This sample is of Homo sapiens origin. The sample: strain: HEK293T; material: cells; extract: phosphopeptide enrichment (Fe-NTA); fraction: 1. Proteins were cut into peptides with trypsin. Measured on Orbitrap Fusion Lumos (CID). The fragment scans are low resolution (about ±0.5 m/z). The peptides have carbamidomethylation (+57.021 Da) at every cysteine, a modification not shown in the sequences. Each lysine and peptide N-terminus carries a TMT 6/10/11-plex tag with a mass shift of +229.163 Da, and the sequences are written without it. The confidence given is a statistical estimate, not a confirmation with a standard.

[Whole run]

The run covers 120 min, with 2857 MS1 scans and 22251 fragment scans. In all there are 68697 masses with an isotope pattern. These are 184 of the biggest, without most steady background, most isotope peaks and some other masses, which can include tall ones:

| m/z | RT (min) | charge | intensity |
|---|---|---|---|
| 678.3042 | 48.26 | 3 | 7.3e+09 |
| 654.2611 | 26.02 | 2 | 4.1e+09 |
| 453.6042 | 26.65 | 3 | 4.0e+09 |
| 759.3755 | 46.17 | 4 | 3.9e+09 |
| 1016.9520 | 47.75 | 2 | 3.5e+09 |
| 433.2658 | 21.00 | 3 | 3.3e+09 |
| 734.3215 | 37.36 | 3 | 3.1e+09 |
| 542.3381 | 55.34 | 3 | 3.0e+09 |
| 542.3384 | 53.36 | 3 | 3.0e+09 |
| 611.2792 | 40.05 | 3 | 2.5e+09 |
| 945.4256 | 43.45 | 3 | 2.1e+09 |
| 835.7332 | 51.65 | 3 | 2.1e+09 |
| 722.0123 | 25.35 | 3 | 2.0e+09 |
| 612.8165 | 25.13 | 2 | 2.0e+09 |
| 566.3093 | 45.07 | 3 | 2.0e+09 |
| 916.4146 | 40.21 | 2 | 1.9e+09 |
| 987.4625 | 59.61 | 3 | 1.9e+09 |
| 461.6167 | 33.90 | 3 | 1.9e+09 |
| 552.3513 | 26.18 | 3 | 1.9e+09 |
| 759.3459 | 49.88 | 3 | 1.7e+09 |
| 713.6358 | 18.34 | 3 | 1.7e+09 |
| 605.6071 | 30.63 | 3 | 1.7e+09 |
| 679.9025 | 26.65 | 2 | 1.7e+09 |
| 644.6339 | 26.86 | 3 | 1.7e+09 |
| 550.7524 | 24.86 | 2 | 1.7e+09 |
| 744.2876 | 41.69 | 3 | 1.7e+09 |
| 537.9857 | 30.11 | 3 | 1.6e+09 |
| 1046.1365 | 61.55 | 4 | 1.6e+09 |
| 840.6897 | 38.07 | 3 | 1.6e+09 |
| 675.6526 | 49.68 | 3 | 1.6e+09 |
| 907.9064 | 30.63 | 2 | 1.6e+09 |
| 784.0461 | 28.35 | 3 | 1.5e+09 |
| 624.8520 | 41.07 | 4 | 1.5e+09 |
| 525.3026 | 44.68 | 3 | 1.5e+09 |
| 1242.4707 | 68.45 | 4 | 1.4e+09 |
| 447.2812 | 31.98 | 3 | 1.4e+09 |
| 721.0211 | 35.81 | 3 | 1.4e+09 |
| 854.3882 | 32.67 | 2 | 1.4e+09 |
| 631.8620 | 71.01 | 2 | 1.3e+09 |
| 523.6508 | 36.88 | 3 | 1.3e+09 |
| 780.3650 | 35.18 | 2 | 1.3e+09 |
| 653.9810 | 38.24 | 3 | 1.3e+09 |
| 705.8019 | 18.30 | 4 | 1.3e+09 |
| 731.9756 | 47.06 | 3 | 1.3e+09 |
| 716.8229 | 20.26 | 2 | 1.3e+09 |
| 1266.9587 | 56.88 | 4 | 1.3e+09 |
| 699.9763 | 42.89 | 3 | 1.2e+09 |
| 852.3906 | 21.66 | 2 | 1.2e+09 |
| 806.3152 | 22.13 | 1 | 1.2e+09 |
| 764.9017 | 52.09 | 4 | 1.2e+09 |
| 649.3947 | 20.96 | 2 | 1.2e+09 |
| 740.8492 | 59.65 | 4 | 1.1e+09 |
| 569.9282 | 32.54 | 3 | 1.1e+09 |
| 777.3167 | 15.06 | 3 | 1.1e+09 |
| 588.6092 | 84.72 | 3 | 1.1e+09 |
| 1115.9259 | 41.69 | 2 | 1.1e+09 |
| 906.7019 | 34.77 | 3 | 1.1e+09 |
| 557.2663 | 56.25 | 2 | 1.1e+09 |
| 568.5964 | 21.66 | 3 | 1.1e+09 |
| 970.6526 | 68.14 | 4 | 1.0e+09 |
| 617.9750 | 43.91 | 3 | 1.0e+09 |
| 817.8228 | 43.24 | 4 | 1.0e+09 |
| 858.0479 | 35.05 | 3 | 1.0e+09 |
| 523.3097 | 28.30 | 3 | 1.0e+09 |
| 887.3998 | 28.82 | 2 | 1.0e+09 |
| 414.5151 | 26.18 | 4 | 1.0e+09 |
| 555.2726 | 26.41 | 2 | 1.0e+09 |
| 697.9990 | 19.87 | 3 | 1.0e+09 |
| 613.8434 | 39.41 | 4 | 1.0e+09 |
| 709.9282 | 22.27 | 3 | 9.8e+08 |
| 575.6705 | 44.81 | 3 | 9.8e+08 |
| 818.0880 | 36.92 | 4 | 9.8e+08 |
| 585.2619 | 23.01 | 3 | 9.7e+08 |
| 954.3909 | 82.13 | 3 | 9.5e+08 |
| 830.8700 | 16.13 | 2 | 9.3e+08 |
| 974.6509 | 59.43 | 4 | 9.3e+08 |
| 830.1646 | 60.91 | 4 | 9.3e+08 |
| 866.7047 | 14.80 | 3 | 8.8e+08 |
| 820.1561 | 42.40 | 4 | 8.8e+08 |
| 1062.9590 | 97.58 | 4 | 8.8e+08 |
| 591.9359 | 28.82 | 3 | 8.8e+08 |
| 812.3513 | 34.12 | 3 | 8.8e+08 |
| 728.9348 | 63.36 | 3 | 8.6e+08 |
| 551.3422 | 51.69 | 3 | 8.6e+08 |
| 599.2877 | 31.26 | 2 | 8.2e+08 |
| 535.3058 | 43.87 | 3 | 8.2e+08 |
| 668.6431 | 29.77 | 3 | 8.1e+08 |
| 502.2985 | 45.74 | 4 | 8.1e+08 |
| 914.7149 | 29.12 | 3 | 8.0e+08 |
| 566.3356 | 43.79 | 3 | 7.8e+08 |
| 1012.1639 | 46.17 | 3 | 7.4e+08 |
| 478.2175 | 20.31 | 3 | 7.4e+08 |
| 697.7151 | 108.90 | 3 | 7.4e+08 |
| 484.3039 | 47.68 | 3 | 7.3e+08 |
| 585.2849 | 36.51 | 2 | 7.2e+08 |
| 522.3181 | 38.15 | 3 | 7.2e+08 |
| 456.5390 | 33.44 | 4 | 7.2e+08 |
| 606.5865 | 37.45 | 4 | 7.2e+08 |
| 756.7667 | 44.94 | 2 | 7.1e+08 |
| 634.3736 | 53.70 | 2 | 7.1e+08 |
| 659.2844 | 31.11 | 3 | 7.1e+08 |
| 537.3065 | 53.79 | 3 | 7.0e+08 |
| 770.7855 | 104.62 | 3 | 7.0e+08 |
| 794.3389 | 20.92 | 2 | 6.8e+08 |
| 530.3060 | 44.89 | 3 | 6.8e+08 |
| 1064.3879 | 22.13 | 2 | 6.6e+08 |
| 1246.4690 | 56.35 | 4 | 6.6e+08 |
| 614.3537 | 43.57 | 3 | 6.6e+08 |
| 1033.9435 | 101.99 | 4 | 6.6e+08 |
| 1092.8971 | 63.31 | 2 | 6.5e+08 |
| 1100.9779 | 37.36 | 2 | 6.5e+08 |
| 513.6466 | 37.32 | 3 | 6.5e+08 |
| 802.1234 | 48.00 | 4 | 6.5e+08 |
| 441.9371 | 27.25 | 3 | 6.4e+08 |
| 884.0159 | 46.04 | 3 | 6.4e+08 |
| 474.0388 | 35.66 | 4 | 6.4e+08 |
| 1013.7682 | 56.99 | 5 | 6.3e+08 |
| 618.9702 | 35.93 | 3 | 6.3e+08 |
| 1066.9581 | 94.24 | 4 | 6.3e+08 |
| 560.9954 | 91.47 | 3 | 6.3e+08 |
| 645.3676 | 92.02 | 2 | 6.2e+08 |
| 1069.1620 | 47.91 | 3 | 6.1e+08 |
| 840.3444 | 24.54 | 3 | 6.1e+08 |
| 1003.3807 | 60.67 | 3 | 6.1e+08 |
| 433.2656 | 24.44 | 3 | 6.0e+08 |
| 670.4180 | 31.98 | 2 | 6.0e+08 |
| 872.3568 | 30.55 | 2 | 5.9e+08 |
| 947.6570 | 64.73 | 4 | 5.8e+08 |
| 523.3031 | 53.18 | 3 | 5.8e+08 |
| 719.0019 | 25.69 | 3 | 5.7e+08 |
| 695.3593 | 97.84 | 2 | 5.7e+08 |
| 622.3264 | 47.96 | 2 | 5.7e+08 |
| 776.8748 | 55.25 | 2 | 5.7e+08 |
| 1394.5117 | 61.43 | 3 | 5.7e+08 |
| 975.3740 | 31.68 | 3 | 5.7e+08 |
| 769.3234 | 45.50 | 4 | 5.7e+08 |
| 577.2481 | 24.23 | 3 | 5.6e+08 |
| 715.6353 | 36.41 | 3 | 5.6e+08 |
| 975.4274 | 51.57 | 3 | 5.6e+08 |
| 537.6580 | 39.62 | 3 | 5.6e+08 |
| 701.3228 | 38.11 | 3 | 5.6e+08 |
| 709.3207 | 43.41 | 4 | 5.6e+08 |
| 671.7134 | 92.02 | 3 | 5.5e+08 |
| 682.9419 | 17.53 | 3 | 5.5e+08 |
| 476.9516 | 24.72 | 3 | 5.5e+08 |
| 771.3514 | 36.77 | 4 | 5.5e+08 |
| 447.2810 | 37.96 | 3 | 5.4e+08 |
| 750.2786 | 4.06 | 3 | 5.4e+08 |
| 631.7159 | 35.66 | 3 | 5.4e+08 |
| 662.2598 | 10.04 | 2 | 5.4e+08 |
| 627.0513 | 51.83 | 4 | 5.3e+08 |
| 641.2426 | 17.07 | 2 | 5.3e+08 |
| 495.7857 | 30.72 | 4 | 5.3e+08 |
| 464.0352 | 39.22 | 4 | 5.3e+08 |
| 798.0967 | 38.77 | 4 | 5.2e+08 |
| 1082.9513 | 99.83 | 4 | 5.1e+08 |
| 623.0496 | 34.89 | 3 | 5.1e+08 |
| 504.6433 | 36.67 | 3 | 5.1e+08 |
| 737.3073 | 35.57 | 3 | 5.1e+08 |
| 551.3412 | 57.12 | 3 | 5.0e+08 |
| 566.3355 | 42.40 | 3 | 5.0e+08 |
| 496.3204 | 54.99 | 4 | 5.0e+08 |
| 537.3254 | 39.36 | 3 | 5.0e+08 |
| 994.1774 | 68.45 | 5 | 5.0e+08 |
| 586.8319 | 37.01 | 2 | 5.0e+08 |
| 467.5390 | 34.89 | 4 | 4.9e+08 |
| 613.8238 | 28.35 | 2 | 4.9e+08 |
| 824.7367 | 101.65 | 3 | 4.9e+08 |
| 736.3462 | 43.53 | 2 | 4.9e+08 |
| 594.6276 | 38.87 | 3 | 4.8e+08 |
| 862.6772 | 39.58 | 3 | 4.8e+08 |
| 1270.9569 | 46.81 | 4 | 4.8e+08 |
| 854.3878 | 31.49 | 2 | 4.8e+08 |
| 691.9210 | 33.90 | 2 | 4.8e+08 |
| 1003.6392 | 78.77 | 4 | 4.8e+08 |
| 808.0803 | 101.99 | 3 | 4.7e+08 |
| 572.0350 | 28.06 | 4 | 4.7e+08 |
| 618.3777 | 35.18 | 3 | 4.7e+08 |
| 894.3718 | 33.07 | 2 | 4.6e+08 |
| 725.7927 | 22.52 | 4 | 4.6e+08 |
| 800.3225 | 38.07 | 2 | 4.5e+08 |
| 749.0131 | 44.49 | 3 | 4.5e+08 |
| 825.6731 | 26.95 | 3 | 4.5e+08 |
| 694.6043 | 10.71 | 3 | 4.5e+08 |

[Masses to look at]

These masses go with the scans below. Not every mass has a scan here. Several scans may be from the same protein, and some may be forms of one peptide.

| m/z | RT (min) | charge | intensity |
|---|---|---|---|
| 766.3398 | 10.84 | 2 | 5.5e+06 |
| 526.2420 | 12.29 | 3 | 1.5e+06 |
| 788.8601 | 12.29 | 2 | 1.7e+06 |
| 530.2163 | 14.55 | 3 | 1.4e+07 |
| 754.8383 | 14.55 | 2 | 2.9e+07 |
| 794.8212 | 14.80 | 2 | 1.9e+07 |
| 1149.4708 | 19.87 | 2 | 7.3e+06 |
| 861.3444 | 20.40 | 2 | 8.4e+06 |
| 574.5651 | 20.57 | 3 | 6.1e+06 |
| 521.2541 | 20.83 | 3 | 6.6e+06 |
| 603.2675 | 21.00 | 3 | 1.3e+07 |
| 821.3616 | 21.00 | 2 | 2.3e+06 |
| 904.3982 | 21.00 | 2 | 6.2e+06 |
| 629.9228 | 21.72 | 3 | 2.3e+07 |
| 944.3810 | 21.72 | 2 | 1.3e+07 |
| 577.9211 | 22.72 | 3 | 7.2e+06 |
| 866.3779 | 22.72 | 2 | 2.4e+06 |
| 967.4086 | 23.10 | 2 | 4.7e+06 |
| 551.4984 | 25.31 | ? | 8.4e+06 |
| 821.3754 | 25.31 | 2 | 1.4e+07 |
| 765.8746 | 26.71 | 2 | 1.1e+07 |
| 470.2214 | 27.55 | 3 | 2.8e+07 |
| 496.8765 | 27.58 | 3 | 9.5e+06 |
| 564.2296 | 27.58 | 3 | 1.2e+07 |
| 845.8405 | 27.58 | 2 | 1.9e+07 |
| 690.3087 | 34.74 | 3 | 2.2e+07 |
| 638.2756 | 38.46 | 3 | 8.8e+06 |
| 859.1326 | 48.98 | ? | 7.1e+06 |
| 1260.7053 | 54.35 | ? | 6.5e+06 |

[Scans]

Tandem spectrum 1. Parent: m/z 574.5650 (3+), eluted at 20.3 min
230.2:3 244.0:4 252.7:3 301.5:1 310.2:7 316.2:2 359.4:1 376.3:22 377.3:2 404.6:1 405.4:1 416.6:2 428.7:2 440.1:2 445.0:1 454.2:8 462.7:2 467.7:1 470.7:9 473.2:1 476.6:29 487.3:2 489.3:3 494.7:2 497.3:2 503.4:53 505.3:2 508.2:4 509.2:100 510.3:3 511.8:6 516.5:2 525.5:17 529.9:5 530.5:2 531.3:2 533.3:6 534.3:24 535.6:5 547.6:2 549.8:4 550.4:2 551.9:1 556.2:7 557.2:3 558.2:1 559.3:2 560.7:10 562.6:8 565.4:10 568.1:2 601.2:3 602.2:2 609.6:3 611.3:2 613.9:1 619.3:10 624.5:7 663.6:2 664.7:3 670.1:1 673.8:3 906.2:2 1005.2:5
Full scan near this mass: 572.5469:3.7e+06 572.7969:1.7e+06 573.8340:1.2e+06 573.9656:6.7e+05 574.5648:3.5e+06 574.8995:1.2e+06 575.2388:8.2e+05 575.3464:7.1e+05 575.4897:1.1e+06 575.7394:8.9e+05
Peptide candidates:
* S(ph)GSES(ph)S(ph)VDQK (0.40)
* S(ph)GS(ph)ES(ph)SVDQK (0.20)
* SGS(ph)ES(ph)S(ph)VDQK (0.15)
* S(ph)GS(ph)ESS(ph)VDQK (0.15)
The fragments leave the site open.
Annotation, taking the likeliest candidate: 252.7 -> y2^2; 310.2 -> y3^2; 376.3 -> y1; 377.3 -> y1 isotope; 454.2 -> b2; 503.4 -> b7-98^2; 560.7 -> b8-98^2; 609.6 -> b8^2; 619.3 -> y3; 664.7 -> b9-18^2; 673.8 -> b9^2; 906.2 -> b6-98

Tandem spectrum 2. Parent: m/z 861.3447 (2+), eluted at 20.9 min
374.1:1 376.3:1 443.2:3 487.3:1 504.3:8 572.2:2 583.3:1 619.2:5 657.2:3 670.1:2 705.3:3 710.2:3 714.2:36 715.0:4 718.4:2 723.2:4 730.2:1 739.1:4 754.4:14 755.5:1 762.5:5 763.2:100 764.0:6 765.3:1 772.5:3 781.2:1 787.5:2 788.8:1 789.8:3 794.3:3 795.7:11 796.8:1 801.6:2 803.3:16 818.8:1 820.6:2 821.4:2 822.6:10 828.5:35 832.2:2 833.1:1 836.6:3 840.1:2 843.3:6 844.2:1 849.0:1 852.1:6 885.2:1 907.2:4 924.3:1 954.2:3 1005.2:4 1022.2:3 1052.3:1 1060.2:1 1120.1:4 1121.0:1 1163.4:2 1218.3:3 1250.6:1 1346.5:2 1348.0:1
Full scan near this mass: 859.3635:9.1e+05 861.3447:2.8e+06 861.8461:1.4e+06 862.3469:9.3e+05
Peptide candidates:
* SGS(ph)ES(ph)S(ph)VDQK (0.80)
* S(ph)GSES(ph)S(ph)VDQK (0.05)
The fragments leave the site open.
Annotation, taking the likeliest candidate: 443.2 -> b3-98; 504.3 -> y2; 572.2 -> b4-98; 619.2 -> y3; 787.5 -> y5-98; 1005.2 -> b7-98; 1218.3 -> b8; 1250.6 -> y8-98

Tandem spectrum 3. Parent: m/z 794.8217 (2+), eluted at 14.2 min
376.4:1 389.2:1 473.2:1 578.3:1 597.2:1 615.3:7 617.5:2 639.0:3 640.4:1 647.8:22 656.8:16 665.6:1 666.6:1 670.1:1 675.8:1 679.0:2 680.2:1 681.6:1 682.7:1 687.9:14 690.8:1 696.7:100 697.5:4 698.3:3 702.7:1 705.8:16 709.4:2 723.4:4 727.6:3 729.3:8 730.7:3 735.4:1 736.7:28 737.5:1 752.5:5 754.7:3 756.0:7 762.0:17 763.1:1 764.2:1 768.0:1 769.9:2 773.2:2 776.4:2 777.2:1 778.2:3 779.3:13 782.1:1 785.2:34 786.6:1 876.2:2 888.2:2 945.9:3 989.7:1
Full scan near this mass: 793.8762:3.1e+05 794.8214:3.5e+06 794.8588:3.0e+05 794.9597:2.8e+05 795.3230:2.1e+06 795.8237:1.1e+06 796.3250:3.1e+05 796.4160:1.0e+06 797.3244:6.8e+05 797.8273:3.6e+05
Peptide candidates:
* SS(ph)RS(ph)S(ph)PELTR (0.45)
* S(ph)SRS(ph)S(ph)PELTR (0.20)
The fragments leave the site open.
Annotation, taking the likeliest candidate: 615.3 -> y5; 709.4 -> b4-98; 779.3 -> a4

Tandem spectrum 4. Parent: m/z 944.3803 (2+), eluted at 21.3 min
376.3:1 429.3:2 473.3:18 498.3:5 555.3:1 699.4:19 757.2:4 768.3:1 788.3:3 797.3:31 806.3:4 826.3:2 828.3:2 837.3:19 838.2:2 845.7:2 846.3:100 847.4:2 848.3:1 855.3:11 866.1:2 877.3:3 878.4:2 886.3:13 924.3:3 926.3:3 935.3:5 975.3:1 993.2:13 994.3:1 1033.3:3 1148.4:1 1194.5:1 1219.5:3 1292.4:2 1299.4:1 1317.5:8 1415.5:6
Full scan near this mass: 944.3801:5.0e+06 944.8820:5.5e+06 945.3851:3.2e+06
Peptide candidates:
* AQS(ph)GSDS(ph)S(ph)PEPK (0.90)
* AQS(ph)GS(ph)DSS(ph)PEPK (0.05)
The fragments leave the site open.
Annotation, taking the likeliest candidate: 376.3 -> y1; 429.3 -> b2; 473.3 -> y2; 498.3 -> b3-98; 555.3 -> b4-98; 699.4 -> y4; 757.2 -> b6-98; 768.3 -> y5-98; 837.3 -> b6-18; 855.3 -> b6; 924.3 -> b7-98; 1033.3 -> y6; 1194.5 -> y9-98; 1292.4 -> y9; 1317.5 -> b10-98; 1415.5 -> b10

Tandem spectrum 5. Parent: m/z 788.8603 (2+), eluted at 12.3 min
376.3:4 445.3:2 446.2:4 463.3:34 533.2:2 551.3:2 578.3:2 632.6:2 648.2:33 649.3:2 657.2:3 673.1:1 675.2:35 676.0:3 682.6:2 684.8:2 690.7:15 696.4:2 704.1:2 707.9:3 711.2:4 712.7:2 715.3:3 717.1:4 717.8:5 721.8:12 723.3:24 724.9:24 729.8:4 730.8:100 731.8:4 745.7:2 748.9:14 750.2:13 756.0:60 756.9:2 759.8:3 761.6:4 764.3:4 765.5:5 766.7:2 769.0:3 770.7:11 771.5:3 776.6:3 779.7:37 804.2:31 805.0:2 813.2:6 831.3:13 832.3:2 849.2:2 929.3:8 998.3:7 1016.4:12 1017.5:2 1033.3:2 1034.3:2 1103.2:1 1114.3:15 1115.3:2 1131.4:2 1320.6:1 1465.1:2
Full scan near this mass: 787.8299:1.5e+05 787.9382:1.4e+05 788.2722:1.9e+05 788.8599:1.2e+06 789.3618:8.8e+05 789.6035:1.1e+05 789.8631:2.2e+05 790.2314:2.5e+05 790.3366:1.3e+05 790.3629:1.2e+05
Peptide candidates:
* SESDSS(ph)PDSK (0.85)
* SESDS(ph)SPDSK (0.15)
The fragments leave the site open.
Annotation, taking the likeliest candidate: 376.3 -> y1; 445.3 -> y2-18; 463.3 -> y2; 648.2 -> b4; 649.3 -> b4 isotope; 657.2 -> y4-18; 675.2 -> y4; 717.1 -> b5-18; 779.7 -> parent-18^2; 804.2 -> b6-98; 805.0 -> b6-98 isotope; 831.3 -> y6-98; 832.3 -> y6-98 isotope; 929.3 -> y6; 1016.4 -> b8-98; 1017.5 -> b8-98 isotope; 1033.3 -> y8-98; 1114.3 -> b8; 1115.3 -> b8 isotope

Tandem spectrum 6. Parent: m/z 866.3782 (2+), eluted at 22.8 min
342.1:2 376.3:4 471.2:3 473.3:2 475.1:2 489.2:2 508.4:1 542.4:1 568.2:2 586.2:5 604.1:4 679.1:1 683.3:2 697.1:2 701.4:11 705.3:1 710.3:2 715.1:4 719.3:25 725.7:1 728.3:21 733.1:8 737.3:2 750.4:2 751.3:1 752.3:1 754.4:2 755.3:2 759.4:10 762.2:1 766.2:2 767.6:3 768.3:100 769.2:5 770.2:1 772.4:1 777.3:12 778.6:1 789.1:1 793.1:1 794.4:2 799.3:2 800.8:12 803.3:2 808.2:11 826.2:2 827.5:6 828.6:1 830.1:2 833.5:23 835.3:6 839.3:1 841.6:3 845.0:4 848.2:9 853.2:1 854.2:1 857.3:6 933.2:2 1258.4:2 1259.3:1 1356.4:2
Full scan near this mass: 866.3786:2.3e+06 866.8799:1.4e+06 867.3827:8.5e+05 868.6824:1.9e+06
Peptide candidates:
* SRS(ph)GS(ph)S(ph)PEVK (0.80)
* S(ph)RSGS(ph)S(ph)PEVK (0.05)
The fragments leave the site open.
Annotation, taking the likeliest candidate: 376.3 -> y1; 475.1 -> y2; 586.2 -> y3-18; 604.1 -> y3; 701.4 -> y4; 766.2 -> b5-98; 857.3 -> parent-18^2; 933.2 -> b6-98; 1258.4 -> b9-98

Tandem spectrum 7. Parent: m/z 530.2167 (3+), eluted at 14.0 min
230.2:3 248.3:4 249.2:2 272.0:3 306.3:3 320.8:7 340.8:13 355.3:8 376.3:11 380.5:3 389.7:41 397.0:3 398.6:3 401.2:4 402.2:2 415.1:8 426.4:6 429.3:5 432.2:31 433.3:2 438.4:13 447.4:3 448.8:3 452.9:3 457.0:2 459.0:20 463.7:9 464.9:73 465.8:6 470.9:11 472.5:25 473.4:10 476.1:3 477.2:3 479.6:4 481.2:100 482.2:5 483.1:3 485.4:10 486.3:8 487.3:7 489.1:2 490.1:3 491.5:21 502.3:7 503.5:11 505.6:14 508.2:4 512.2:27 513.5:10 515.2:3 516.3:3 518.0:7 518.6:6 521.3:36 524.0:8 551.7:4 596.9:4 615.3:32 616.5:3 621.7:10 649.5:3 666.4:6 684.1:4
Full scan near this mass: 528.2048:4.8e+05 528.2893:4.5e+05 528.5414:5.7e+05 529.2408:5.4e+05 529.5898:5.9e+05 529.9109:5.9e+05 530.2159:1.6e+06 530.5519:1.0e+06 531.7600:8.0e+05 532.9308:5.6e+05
Peptide candidates:
* S(ph)SRS(ph)S(ph)PELTR (0.45)
* SS(ph)RS(ph)S(ph)PELTR (0.40)
* S(ph)S(ph)RSS(ph)PELTR (0.05)
The fragments leave the site open.
Annotation, taking the likeliest candidate: 551.7 -> b7-98^2; 615.3 -> y5

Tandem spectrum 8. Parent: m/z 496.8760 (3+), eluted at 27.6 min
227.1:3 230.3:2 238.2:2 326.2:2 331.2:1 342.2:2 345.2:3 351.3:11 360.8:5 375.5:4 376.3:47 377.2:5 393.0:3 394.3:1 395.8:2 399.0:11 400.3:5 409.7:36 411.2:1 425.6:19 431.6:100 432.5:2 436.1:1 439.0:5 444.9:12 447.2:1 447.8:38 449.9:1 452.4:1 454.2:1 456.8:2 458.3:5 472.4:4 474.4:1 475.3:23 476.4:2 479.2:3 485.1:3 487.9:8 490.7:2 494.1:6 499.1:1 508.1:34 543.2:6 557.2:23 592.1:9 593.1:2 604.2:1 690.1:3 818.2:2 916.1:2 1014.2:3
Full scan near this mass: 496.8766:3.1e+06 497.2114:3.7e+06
Peptide candidates:
* S(ph)GS(ph)S(ph)PEVK (0.98)
Annotation: 342.2 -> y4-18^2; 351.3 -> y4^2; 376.3 -> y1; 377.2 -> y1 isotope; 458.3 -> y2-17; 475.3 -> y2; 476.4 -> y2 isotope; 557.2 -> b7^2; 690.1 -> b4-98; 1014.2 -> b6

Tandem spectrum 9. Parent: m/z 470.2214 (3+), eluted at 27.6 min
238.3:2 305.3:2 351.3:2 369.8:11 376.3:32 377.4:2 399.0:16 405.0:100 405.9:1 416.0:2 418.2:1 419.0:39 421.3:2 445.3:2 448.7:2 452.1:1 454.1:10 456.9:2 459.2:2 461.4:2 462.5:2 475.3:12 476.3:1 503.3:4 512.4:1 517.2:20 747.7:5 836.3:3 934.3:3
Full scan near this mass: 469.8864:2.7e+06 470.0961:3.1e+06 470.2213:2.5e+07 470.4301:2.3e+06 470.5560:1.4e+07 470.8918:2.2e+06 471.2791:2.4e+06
Compared with scan 8, this peptide measures about 79.96 Da lighter. Shared peaks include scan 8's y1 and y2. Shifted by that mass, divided by the ion's charge: scan 8's b6 to 934.3, b7^2 to 517.2.
Peptide candidates:
* S(ph)GSS(ph)PEVK (0.65)
* SGS(ph)S(ph)PEVK (0.20)
* S(ph)GS(ph)SPEVK (0.15)
The fragments leave the site open.
Annotation, taking the likeliest candidate: 376.3 -> y1; 377.4 -> y1 isotope; 419.0 -> b6-98^2; 454.1 -> b2; 475.3 -> y2; 476.3 -> y2 isotope; 517.2 -> b7^2; 836.3 -> b6-98; 934.3 -> b6

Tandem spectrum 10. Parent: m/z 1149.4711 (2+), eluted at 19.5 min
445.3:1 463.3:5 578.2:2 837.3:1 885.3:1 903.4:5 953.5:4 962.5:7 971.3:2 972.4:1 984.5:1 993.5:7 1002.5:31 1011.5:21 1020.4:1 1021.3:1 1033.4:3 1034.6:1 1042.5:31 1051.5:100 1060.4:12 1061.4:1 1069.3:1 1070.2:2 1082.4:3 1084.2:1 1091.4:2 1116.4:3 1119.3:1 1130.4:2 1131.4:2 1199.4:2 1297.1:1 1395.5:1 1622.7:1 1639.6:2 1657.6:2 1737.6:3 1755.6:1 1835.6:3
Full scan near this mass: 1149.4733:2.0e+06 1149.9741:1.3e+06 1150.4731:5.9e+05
Peptide candidates:
* QRS(ph)RS(ph)GS(ph)S(ph)PEVDSK (0.55)
Annotation: 463.3 -> y2; 578.2 -> y3; 903.4 -> y6; 972.4 -> y7-98; 1033.4 -> a6; 1130.4 -> b7-98; 1737.6 -> b12-98; 1835.6 -> b12

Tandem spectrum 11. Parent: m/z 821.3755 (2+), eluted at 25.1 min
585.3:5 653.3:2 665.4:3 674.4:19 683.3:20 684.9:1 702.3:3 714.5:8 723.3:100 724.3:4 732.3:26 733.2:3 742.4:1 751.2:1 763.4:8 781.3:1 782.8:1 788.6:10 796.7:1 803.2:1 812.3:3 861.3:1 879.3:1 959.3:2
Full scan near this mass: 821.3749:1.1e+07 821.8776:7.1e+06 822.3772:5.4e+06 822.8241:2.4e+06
Peptide candidates:
* S(ph)RSRT(ph)PLIS(ph)R (0.25)
* SRS(ph)RT(ph)PLIS(ph)R (0.25)
* S(ph)RS(ph)RT(ph)PLISR (0.25)
* S(ph)RS(ph)RTPLIS(ph)R (0.10)
The fragments leave the site open.
Annotation, taking the likeliest candidate: 665.4 -> y5; 812.3 -> parent-18^2; 959.3 -> b5-18

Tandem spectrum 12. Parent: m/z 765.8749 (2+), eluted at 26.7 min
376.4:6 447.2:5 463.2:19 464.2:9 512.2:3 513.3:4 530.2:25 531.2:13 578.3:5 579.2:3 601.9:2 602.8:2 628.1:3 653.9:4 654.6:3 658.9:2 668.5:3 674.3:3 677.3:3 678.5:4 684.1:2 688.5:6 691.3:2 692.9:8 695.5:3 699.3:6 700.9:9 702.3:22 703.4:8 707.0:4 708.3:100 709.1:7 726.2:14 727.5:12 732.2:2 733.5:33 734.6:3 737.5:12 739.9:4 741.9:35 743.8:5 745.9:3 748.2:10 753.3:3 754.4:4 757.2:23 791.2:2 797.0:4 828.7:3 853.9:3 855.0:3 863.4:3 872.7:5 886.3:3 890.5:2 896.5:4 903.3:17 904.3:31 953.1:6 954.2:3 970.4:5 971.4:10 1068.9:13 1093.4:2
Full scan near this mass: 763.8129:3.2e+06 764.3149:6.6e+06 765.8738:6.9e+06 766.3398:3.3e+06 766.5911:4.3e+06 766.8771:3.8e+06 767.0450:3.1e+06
Peptide candidates:
* SGSS(ph)PEVDSK (0.75)
* SGS(ph)SPEVDSK (0.15)
* S(ph)GSSPEVDSK (0.05)
The fragments leave the site open.
Annotation, taking the likeliest candidate: 376.4 -> y1; 463.2 -> y2; 530.2 -> b4-98; 578.3 -> y3; 628.1 -> b4; 677.3 -> y4; 903.3 -> y6; 970.4 -> b8-98

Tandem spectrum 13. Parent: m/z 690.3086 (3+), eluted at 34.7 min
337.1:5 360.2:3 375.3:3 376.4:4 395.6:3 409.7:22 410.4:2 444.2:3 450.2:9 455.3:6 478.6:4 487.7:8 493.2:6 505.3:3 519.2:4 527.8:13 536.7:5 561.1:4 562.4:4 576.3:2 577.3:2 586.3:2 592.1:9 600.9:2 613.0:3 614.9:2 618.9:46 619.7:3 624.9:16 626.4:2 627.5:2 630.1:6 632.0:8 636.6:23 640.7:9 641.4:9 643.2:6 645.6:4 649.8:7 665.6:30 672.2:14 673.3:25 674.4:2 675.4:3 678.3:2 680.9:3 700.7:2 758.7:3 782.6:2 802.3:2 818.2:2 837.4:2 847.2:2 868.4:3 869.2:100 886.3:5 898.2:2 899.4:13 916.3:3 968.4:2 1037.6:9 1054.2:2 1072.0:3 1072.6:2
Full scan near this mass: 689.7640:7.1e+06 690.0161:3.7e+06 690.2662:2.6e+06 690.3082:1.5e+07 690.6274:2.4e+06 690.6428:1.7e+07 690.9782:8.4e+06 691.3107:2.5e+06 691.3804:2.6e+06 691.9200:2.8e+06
Peptide candidates:
* RS(ph)PS(ph)VSS(ph)PEPAEK (0.50)
* RS(ph)PS(ph)VS(ph)SPEPAEK (0.45)
The fragments leave the site open.
Annotation, taking the likeliest candidate: 360.2 -> b4-98^2; 376.4 -> y1; 450.2 -> y6^2; 455.3 -> b2-98; 505.3 -> y2; 536.7 -> b7-98^2; 576.3 -> y3; 649.8 -> b9-98^2; 673.3 -> y4; 674.4 -> y4 isotope; 899.4 -> y6 or b5-17; 916.3 -> b5; 968.4 -> y7-98

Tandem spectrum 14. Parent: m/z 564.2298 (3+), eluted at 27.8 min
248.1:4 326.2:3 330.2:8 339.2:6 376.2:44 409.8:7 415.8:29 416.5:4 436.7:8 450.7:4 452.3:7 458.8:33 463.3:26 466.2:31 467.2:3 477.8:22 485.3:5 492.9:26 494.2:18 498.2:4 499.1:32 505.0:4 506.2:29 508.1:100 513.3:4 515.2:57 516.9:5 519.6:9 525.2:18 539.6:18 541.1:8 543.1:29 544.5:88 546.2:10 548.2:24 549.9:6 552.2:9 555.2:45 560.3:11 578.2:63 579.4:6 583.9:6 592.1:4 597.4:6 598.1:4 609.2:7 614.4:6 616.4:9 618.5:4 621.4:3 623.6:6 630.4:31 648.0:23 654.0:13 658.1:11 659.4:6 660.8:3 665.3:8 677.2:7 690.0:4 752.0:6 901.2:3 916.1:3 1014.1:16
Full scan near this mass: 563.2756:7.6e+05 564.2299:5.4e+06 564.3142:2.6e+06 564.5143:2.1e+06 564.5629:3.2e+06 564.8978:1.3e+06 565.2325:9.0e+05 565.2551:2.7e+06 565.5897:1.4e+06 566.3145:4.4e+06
Peptide candidates:
* S(ph)GS(ph)S(ph)PEVDSK (0.98)
Annotation: 376.2 -> y1; 452.3 -> y6^2; 458.8 -> b6-98^2; 463.3 -> y2; 508.1 -> b6^2 or b7-98^2; 548.2 -> b7-18^2; 560.3 -> y3-18; 578.2 -> y3; 579.4 -> y3 isotope; 609.2 -> b9-98^2; 648.0 -> y9^2; 658.1 -> b9^2; 659.4 -> y4-18; 677.2 -> y4; 690.0 -> b4-98; 1014.1 -> b6

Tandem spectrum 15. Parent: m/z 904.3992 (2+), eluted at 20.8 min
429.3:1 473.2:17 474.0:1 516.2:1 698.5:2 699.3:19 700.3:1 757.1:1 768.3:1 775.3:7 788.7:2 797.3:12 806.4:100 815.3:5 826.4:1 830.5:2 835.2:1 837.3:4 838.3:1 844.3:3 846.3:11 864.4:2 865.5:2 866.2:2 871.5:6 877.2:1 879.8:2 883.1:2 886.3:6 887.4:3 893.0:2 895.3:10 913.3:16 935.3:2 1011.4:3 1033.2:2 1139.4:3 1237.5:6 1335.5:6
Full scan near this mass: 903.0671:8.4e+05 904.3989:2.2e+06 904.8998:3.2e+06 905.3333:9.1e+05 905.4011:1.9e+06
Compared with scan 4, this peptide measures about 79.96 Da lighter. The peaks in common include that scan's y2, y4 and y6. Shifted by that mass: scan 4's b6 to 775.3, b10 to 1335.5.
Peptide candidates:
* AQSGSDS(ph)S(ph)PEPK (0.90)
* AQSGS(ph)DSS(ph)PEPK (0.05)
The fragments leave the site open.
Annotation, taking the likeliest candidate: 473.2 -> y2; 474.0 -> y2 isotope; 699.3 -> y4; 700.3 -> y4 isotope; 768.3 -> y5-98; 775.3 -> b6; 844.3 -> b7-98; 866.2 -> y5; 895.3 -> parent-18^2; 935.3 -> y6-98; 1011.4 -> b8-98; 1033.2 -> y6; 1237.5 -> b10-98; 1335.5 -> b10

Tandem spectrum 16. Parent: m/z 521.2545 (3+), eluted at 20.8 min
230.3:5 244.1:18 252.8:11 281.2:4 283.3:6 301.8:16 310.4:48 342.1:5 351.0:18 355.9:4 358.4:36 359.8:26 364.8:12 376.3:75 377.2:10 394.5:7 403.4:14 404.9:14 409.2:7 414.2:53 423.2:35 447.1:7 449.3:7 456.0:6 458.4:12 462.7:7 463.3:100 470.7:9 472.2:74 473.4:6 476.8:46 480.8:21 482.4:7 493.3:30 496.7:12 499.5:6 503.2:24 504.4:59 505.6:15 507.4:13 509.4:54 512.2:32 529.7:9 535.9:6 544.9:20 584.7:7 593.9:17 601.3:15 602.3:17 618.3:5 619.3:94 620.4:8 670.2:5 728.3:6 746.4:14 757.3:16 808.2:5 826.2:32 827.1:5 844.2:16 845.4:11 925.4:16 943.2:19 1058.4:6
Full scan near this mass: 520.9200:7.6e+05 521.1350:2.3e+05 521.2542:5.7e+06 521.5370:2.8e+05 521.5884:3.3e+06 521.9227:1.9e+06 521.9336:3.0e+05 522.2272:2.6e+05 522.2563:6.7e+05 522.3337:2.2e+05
Peptide candidates:
* SGS(ph)ESSVDQK (0.65)
* S(ph)GSESSVDQK (0.30)
The fragments leave the site open.
Annotation, taking the likeliest candidate: 252.8 -> y2^2; 310.4 -> y3^2; 358.4 -> y1-18; 359.8 -> y4^2; 376.3 -> y1; 377.2 -> y1 isotope; 403.4 -> y5^2; 447.1 -> y6^2; 463.3 -> b7-18^2; 472.2 -> b7^2; 480.8 -> b8-98^2; 504.4 -> y2; 505.6 -> y2 isotope; 529.7 -> b8^2; 544.9 -> b9-98^2; 593.9 -> b9^2; 601.3 -> y3-18; 602.3 -> y3-17; 619.3 -> y3; 620.4 -> y3 isotope; 670.2 -> b4; 746.4 -> b6-98; 757.3 -> b5; 844.2 -> b6; 925.4 -> b7-18; 943.2 -> b7; 1058.4 -> b8

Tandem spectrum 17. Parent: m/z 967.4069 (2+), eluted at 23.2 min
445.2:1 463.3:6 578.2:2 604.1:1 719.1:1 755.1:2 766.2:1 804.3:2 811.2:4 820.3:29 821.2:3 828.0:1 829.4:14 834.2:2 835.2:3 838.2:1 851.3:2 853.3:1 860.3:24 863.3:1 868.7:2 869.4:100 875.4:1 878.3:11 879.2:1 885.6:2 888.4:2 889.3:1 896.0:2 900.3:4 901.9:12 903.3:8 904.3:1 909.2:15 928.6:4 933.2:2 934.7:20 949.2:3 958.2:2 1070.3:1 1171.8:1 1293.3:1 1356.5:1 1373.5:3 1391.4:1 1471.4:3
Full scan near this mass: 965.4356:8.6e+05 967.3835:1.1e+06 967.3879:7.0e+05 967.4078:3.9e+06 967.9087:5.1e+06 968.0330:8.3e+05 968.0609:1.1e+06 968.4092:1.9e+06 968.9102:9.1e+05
Peptide candidates:
* SRS(ph)GS(ph)S(ph)PEVDSK (0.30)
* S(ph)RSGS(ph)S(ph)PEVDSK (0.30)
* S(ph)RS(ph)GSS(ph)PEVDSK (0.20)
The fragments leave the site open.
Annotation, taking the likeliest candidate: 463.3 -> y2; 766.2 -> b5-98; 885.6 -> y6-18; 903.3 -> y6; 904.3 -> y6 isotope; 933.2 -> b6-98; 958.2 -> parent-18^2; 1373.5 -> b10-98; 1471.4 -> b10

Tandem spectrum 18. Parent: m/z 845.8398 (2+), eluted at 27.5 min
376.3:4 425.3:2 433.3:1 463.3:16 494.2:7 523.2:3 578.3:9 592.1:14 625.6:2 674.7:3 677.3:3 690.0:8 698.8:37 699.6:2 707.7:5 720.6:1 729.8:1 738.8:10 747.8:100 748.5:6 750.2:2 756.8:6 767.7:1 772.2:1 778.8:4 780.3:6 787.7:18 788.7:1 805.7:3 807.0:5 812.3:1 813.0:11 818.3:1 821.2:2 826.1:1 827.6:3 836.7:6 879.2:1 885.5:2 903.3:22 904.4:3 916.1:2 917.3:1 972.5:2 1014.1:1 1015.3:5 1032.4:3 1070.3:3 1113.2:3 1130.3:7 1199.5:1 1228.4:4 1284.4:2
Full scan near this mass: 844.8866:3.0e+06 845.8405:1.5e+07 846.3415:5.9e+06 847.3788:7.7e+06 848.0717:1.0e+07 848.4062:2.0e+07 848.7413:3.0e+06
Same neutral mass as scan 14, at another charge and at about the same time. The peaks in common include that scan's y1, y2, y3 and y4.
Peptide candidates:
* S(ph)GS(ph)S(ph)PEVDSK (0.98)
Annotation: 376.3 -> y1; 463.3 -> y2; 523.2 -> b3-98; 578.3 -> y3; 677.3 -> y4; 903.3 -> y6; 904.4 -> y6 isotope; 972.5 -> y7-98; 1015.3 -> b7-98; 1113.2 -> b7; 1130.3 -> b8-98; 1228.4 -> b8

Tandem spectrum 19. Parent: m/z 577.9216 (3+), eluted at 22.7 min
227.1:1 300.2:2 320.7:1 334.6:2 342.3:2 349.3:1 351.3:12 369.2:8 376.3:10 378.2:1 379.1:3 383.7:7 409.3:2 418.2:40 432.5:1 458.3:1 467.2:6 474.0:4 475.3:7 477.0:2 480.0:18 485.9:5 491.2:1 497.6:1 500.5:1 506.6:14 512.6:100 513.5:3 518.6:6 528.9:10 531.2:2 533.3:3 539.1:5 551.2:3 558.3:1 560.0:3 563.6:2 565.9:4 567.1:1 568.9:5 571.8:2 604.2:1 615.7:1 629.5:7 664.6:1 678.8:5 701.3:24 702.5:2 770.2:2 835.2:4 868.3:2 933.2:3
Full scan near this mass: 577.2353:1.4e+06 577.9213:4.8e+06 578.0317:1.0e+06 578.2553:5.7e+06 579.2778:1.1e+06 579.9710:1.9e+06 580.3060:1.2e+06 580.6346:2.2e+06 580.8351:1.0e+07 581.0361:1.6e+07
Compared with scan 8, the neutral mass is about 243.14 Da heavier. Shared peaks include that scan's y1, y2 and y4^2. Shifted by that mass, divided by the ion's charge: scan 8's b7^2 to 678.8 (b9^2 here).
Peptide candidates:
* S(ph)RSGS(ph)S(ph)PEVK (0.65)
* SRS(ph)GS(ph)S(ph)PEVK (0.35)
The fragments leave the site open.
Annotation, taking the likeliest candidate: 351.3 -> y4^2; 369.2 -> a1; 376.3 -> y1; 383.7 -> b5-98^2; 467.2 -> b6-98^2; 475.3 -> y2; 678.8 -> b9^2; 701.3 -> y4; 702.5 -> y4 isotope; 933.2 -> b6-98

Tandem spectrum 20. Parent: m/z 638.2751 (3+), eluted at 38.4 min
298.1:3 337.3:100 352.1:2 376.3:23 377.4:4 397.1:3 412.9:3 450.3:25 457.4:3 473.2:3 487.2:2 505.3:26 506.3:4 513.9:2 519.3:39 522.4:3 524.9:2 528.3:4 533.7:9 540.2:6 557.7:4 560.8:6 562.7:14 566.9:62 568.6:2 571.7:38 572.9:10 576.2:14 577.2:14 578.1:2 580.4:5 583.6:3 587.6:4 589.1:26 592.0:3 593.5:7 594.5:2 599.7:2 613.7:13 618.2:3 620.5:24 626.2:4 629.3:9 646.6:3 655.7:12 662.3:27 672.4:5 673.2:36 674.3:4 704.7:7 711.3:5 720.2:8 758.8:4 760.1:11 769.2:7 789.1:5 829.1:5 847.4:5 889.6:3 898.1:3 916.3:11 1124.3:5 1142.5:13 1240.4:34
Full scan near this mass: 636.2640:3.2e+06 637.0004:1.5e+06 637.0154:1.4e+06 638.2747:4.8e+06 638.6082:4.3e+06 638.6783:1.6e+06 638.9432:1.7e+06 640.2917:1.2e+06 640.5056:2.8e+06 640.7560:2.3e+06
Peptide candidates:
* S(ph)PS(ph)VSS(ph)PEPAEK (0.95)
Annotation: 337.3 -> y4^2; 376.3 -> y1; 377.4 -> y1 isotope; 397.1 -> b1; 450.3 -> y6^2; 487.2 -> y2-18; 505.3 -> y2; 506.3 -> y2 isotope; 528.3 -> y8-98^2; 533.7 -> y7^2; 571.7 -> b8-98^2; 576.2 -> y3; 577.2 -> y8^2; 620.5 -> b8^2 or b9-98^2; 655.7 -> b10-98^2; 662.3 -> b4-98; 673.2 -> y4; 674.3 -> y4 isotope; 704.7 -> b10^2; 720.2 -> b11-98^2; 758.8 -> y11^2; 760.1 -> b4; 769.2 -> b11^2; 847.4 -> b5; 916.3 -> b6-98; 1142.5 -> b8-98; 1240.4 -> b8

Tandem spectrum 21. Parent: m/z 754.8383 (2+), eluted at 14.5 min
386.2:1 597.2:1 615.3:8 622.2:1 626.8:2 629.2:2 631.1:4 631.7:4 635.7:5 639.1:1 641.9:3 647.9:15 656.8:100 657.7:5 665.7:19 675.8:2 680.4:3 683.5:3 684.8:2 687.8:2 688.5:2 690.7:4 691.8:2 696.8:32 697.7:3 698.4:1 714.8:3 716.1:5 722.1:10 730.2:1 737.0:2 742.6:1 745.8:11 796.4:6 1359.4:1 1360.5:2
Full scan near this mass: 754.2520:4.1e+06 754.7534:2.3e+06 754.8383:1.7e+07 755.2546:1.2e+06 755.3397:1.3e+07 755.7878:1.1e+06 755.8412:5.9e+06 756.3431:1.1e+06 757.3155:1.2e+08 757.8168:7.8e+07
Peptide candidates:
* S(ph)SRSS(ph)PELTR (0.55)
* SS(ph)RSS(ph)PELTR (0.25)
* SSRS(ph)S(ph)PELTR (0.05)
The fragments leave the site open.
Annotation, taking the likeliest candidate: 386.2 -> b2-98; 615.3 -> y5; 629.2 -> b4-98; 745.8 -> parent-18^2; 796.4 -> b5-98

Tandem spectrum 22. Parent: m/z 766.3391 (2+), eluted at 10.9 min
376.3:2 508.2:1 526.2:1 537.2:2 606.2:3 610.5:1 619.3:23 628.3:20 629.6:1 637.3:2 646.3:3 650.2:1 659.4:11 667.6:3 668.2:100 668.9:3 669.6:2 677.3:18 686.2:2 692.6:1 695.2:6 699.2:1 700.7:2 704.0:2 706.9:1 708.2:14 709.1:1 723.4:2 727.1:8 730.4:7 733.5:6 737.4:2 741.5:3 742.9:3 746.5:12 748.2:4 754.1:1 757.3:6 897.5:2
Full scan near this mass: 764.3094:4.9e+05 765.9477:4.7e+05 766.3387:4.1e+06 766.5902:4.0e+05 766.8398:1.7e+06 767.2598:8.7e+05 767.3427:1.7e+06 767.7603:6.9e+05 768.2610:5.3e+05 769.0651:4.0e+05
Peptide candidates:
* S(ph)AS(ph)S(ph)PRTK (0.70)
Annotation: 376.3 -> y1; 537.2 -> b3-98; 704.0 -> b4-98; 730.4 -> y4; 757.3 -> parent-18^2

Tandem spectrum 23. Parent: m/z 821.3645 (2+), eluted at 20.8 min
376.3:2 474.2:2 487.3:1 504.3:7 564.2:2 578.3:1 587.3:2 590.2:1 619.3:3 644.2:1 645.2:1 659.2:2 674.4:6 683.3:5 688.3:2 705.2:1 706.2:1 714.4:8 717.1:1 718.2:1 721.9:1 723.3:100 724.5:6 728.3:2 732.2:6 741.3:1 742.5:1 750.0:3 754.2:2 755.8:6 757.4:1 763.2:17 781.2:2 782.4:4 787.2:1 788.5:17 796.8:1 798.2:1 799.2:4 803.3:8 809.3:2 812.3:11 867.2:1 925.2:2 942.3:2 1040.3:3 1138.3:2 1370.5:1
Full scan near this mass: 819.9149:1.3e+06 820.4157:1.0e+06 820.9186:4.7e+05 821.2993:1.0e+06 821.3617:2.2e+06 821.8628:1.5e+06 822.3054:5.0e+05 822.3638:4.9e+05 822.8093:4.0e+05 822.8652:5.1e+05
Peptide candidates:
* SGSES(ph)S(ph)VDQK (0.70)
* SGS(ph)ESS(ph)VDQK (0.10)
* S(ph)GSESS(ph)VDQK (0.05)
The fragments leave the site open.
Annotation, taking the likeliest candidate: 376.3 -> y1; 504.3 -> y2; 619.3 -> y3; 659.2 -> b5-98; 812.3 -> parent-18^2; 925.2 -> b7-98; 1040.3 -> b8-98; 1138.3 -> b8

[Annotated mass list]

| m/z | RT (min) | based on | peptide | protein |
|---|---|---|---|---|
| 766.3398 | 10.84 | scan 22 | S(ph)AS(ph)S(ph)PRTK (uncertain) | SRRM2, if the peptide is right |
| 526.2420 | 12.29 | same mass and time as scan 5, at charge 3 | SESDSS(ph)PDSK (site uncertain) | SRRM2 |
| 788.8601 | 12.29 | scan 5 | SESDSS(ph)PDSK (site uncertain) | SRRM2 |
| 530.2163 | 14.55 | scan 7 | S(ph)SRS(ph)S(ph)PELTR (site uncertain) | SRRM2 |
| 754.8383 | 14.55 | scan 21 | S(ph)SRSS(ph)PELTR (site uncertain) | SRRM2 |
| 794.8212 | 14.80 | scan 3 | SS(ph)RS(ph)S(ph)PELTR (only a guess) | SRRM2, if the peptide is right |
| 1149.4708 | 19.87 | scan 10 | QRS(ph)RS(ph)GS(ph)S(ph)PEVDSK (uncertain) | SRRM2, if the peptide is right |
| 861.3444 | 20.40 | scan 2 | SGS(ph)ES(ph)S(ph)VDQK (site uncertain) | SRRM2 |
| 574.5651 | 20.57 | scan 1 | S(ph)GSES(ph)S(ph)VDQK (site uncertain) | SRRM2 |
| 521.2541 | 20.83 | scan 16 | SGS(ph)ESSVDQK (site uncertain) | SRRM2 |
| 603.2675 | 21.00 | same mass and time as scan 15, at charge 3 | AQSGSDS(ph)S(ph)PEPK (site uncertain) | SRRM2 |
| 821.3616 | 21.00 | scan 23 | SGSES(ph)S(ph)VDQK (site uncertain) | SRRM2 |
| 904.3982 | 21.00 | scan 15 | AQSGSDS(ph)S(ph)PEPK (site uncertain) | SRRM2 |
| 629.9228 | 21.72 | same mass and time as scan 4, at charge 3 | AQS(ph)GSDS(ph)S(ph)PEPK (site uncertain) | SRRM2 |
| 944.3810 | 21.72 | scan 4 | AQS(ph)GSDS(ph)S(ph)PEPK (site uncertain) | SRRM2 |
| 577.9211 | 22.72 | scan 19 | S(ph)RSGS(ph)S(ph)PEVK (site uncertain) | SRRM2 |
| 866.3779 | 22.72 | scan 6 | SRS(ph)GS(ph)S(ph)PEVK (site uncertain) | SRRM2 |
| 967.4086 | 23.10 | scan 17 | SRS(ph)GS(ph)S(ph)PEVDSK (only a guess) | SRRM2, if the peptide is right |
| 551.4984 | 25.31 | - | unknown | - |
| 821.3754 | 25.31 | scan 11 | S(ph)RSRT(ph)PLIS(ph)R (site uncertain) | SRRM2 |
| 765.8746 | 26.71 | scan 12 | SGSS(ph)PEVDSK (site uncertain) | SRRM2 |
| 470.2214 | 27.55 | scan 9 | S(ph)GSS(ph)PEVK (site uncertain) | SRRM2 |
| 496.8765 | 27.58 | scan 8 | S(ph)GS(ph)S(ph)PEVK | SRRM2 |
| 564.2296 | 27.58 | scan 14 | S(ph)GS(ph)S(ph)PEVDSK | SRRM2 |
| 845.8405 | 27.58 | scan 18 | S(ph)GS(ph)S(ph)PEVDSK | SRRM2 |
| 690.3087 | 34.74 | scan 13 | RS(ph)PS(ph)VSS(ph)PEPAEK (site uncertain) | SRRM2 |
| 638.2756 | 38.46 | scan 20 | S(ph)PS(ph)VSS(ph)PEPAEK | SRRM2 |
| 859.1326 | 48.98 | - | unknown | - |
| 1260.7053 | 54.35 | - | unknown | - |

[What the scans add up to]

- Scans 1, 2, 4, 5, 6, 7, 8, 9, 11, 12, 13, 14, 15, 16, 18, 19, 20, 21 and 23: 10 peptides of Serine/arginine repetitive matrix protein 2 (SRRM2, Q9UQ35). These scans cover residues 1517-1526, 1557-1566, 1579-1588, 1596-1605, 1614-1625, 1690-1699, 1726-1738 and 1876-1885 of its 2752 residues. Scans 3, 10, 17 and 22 may belong here too.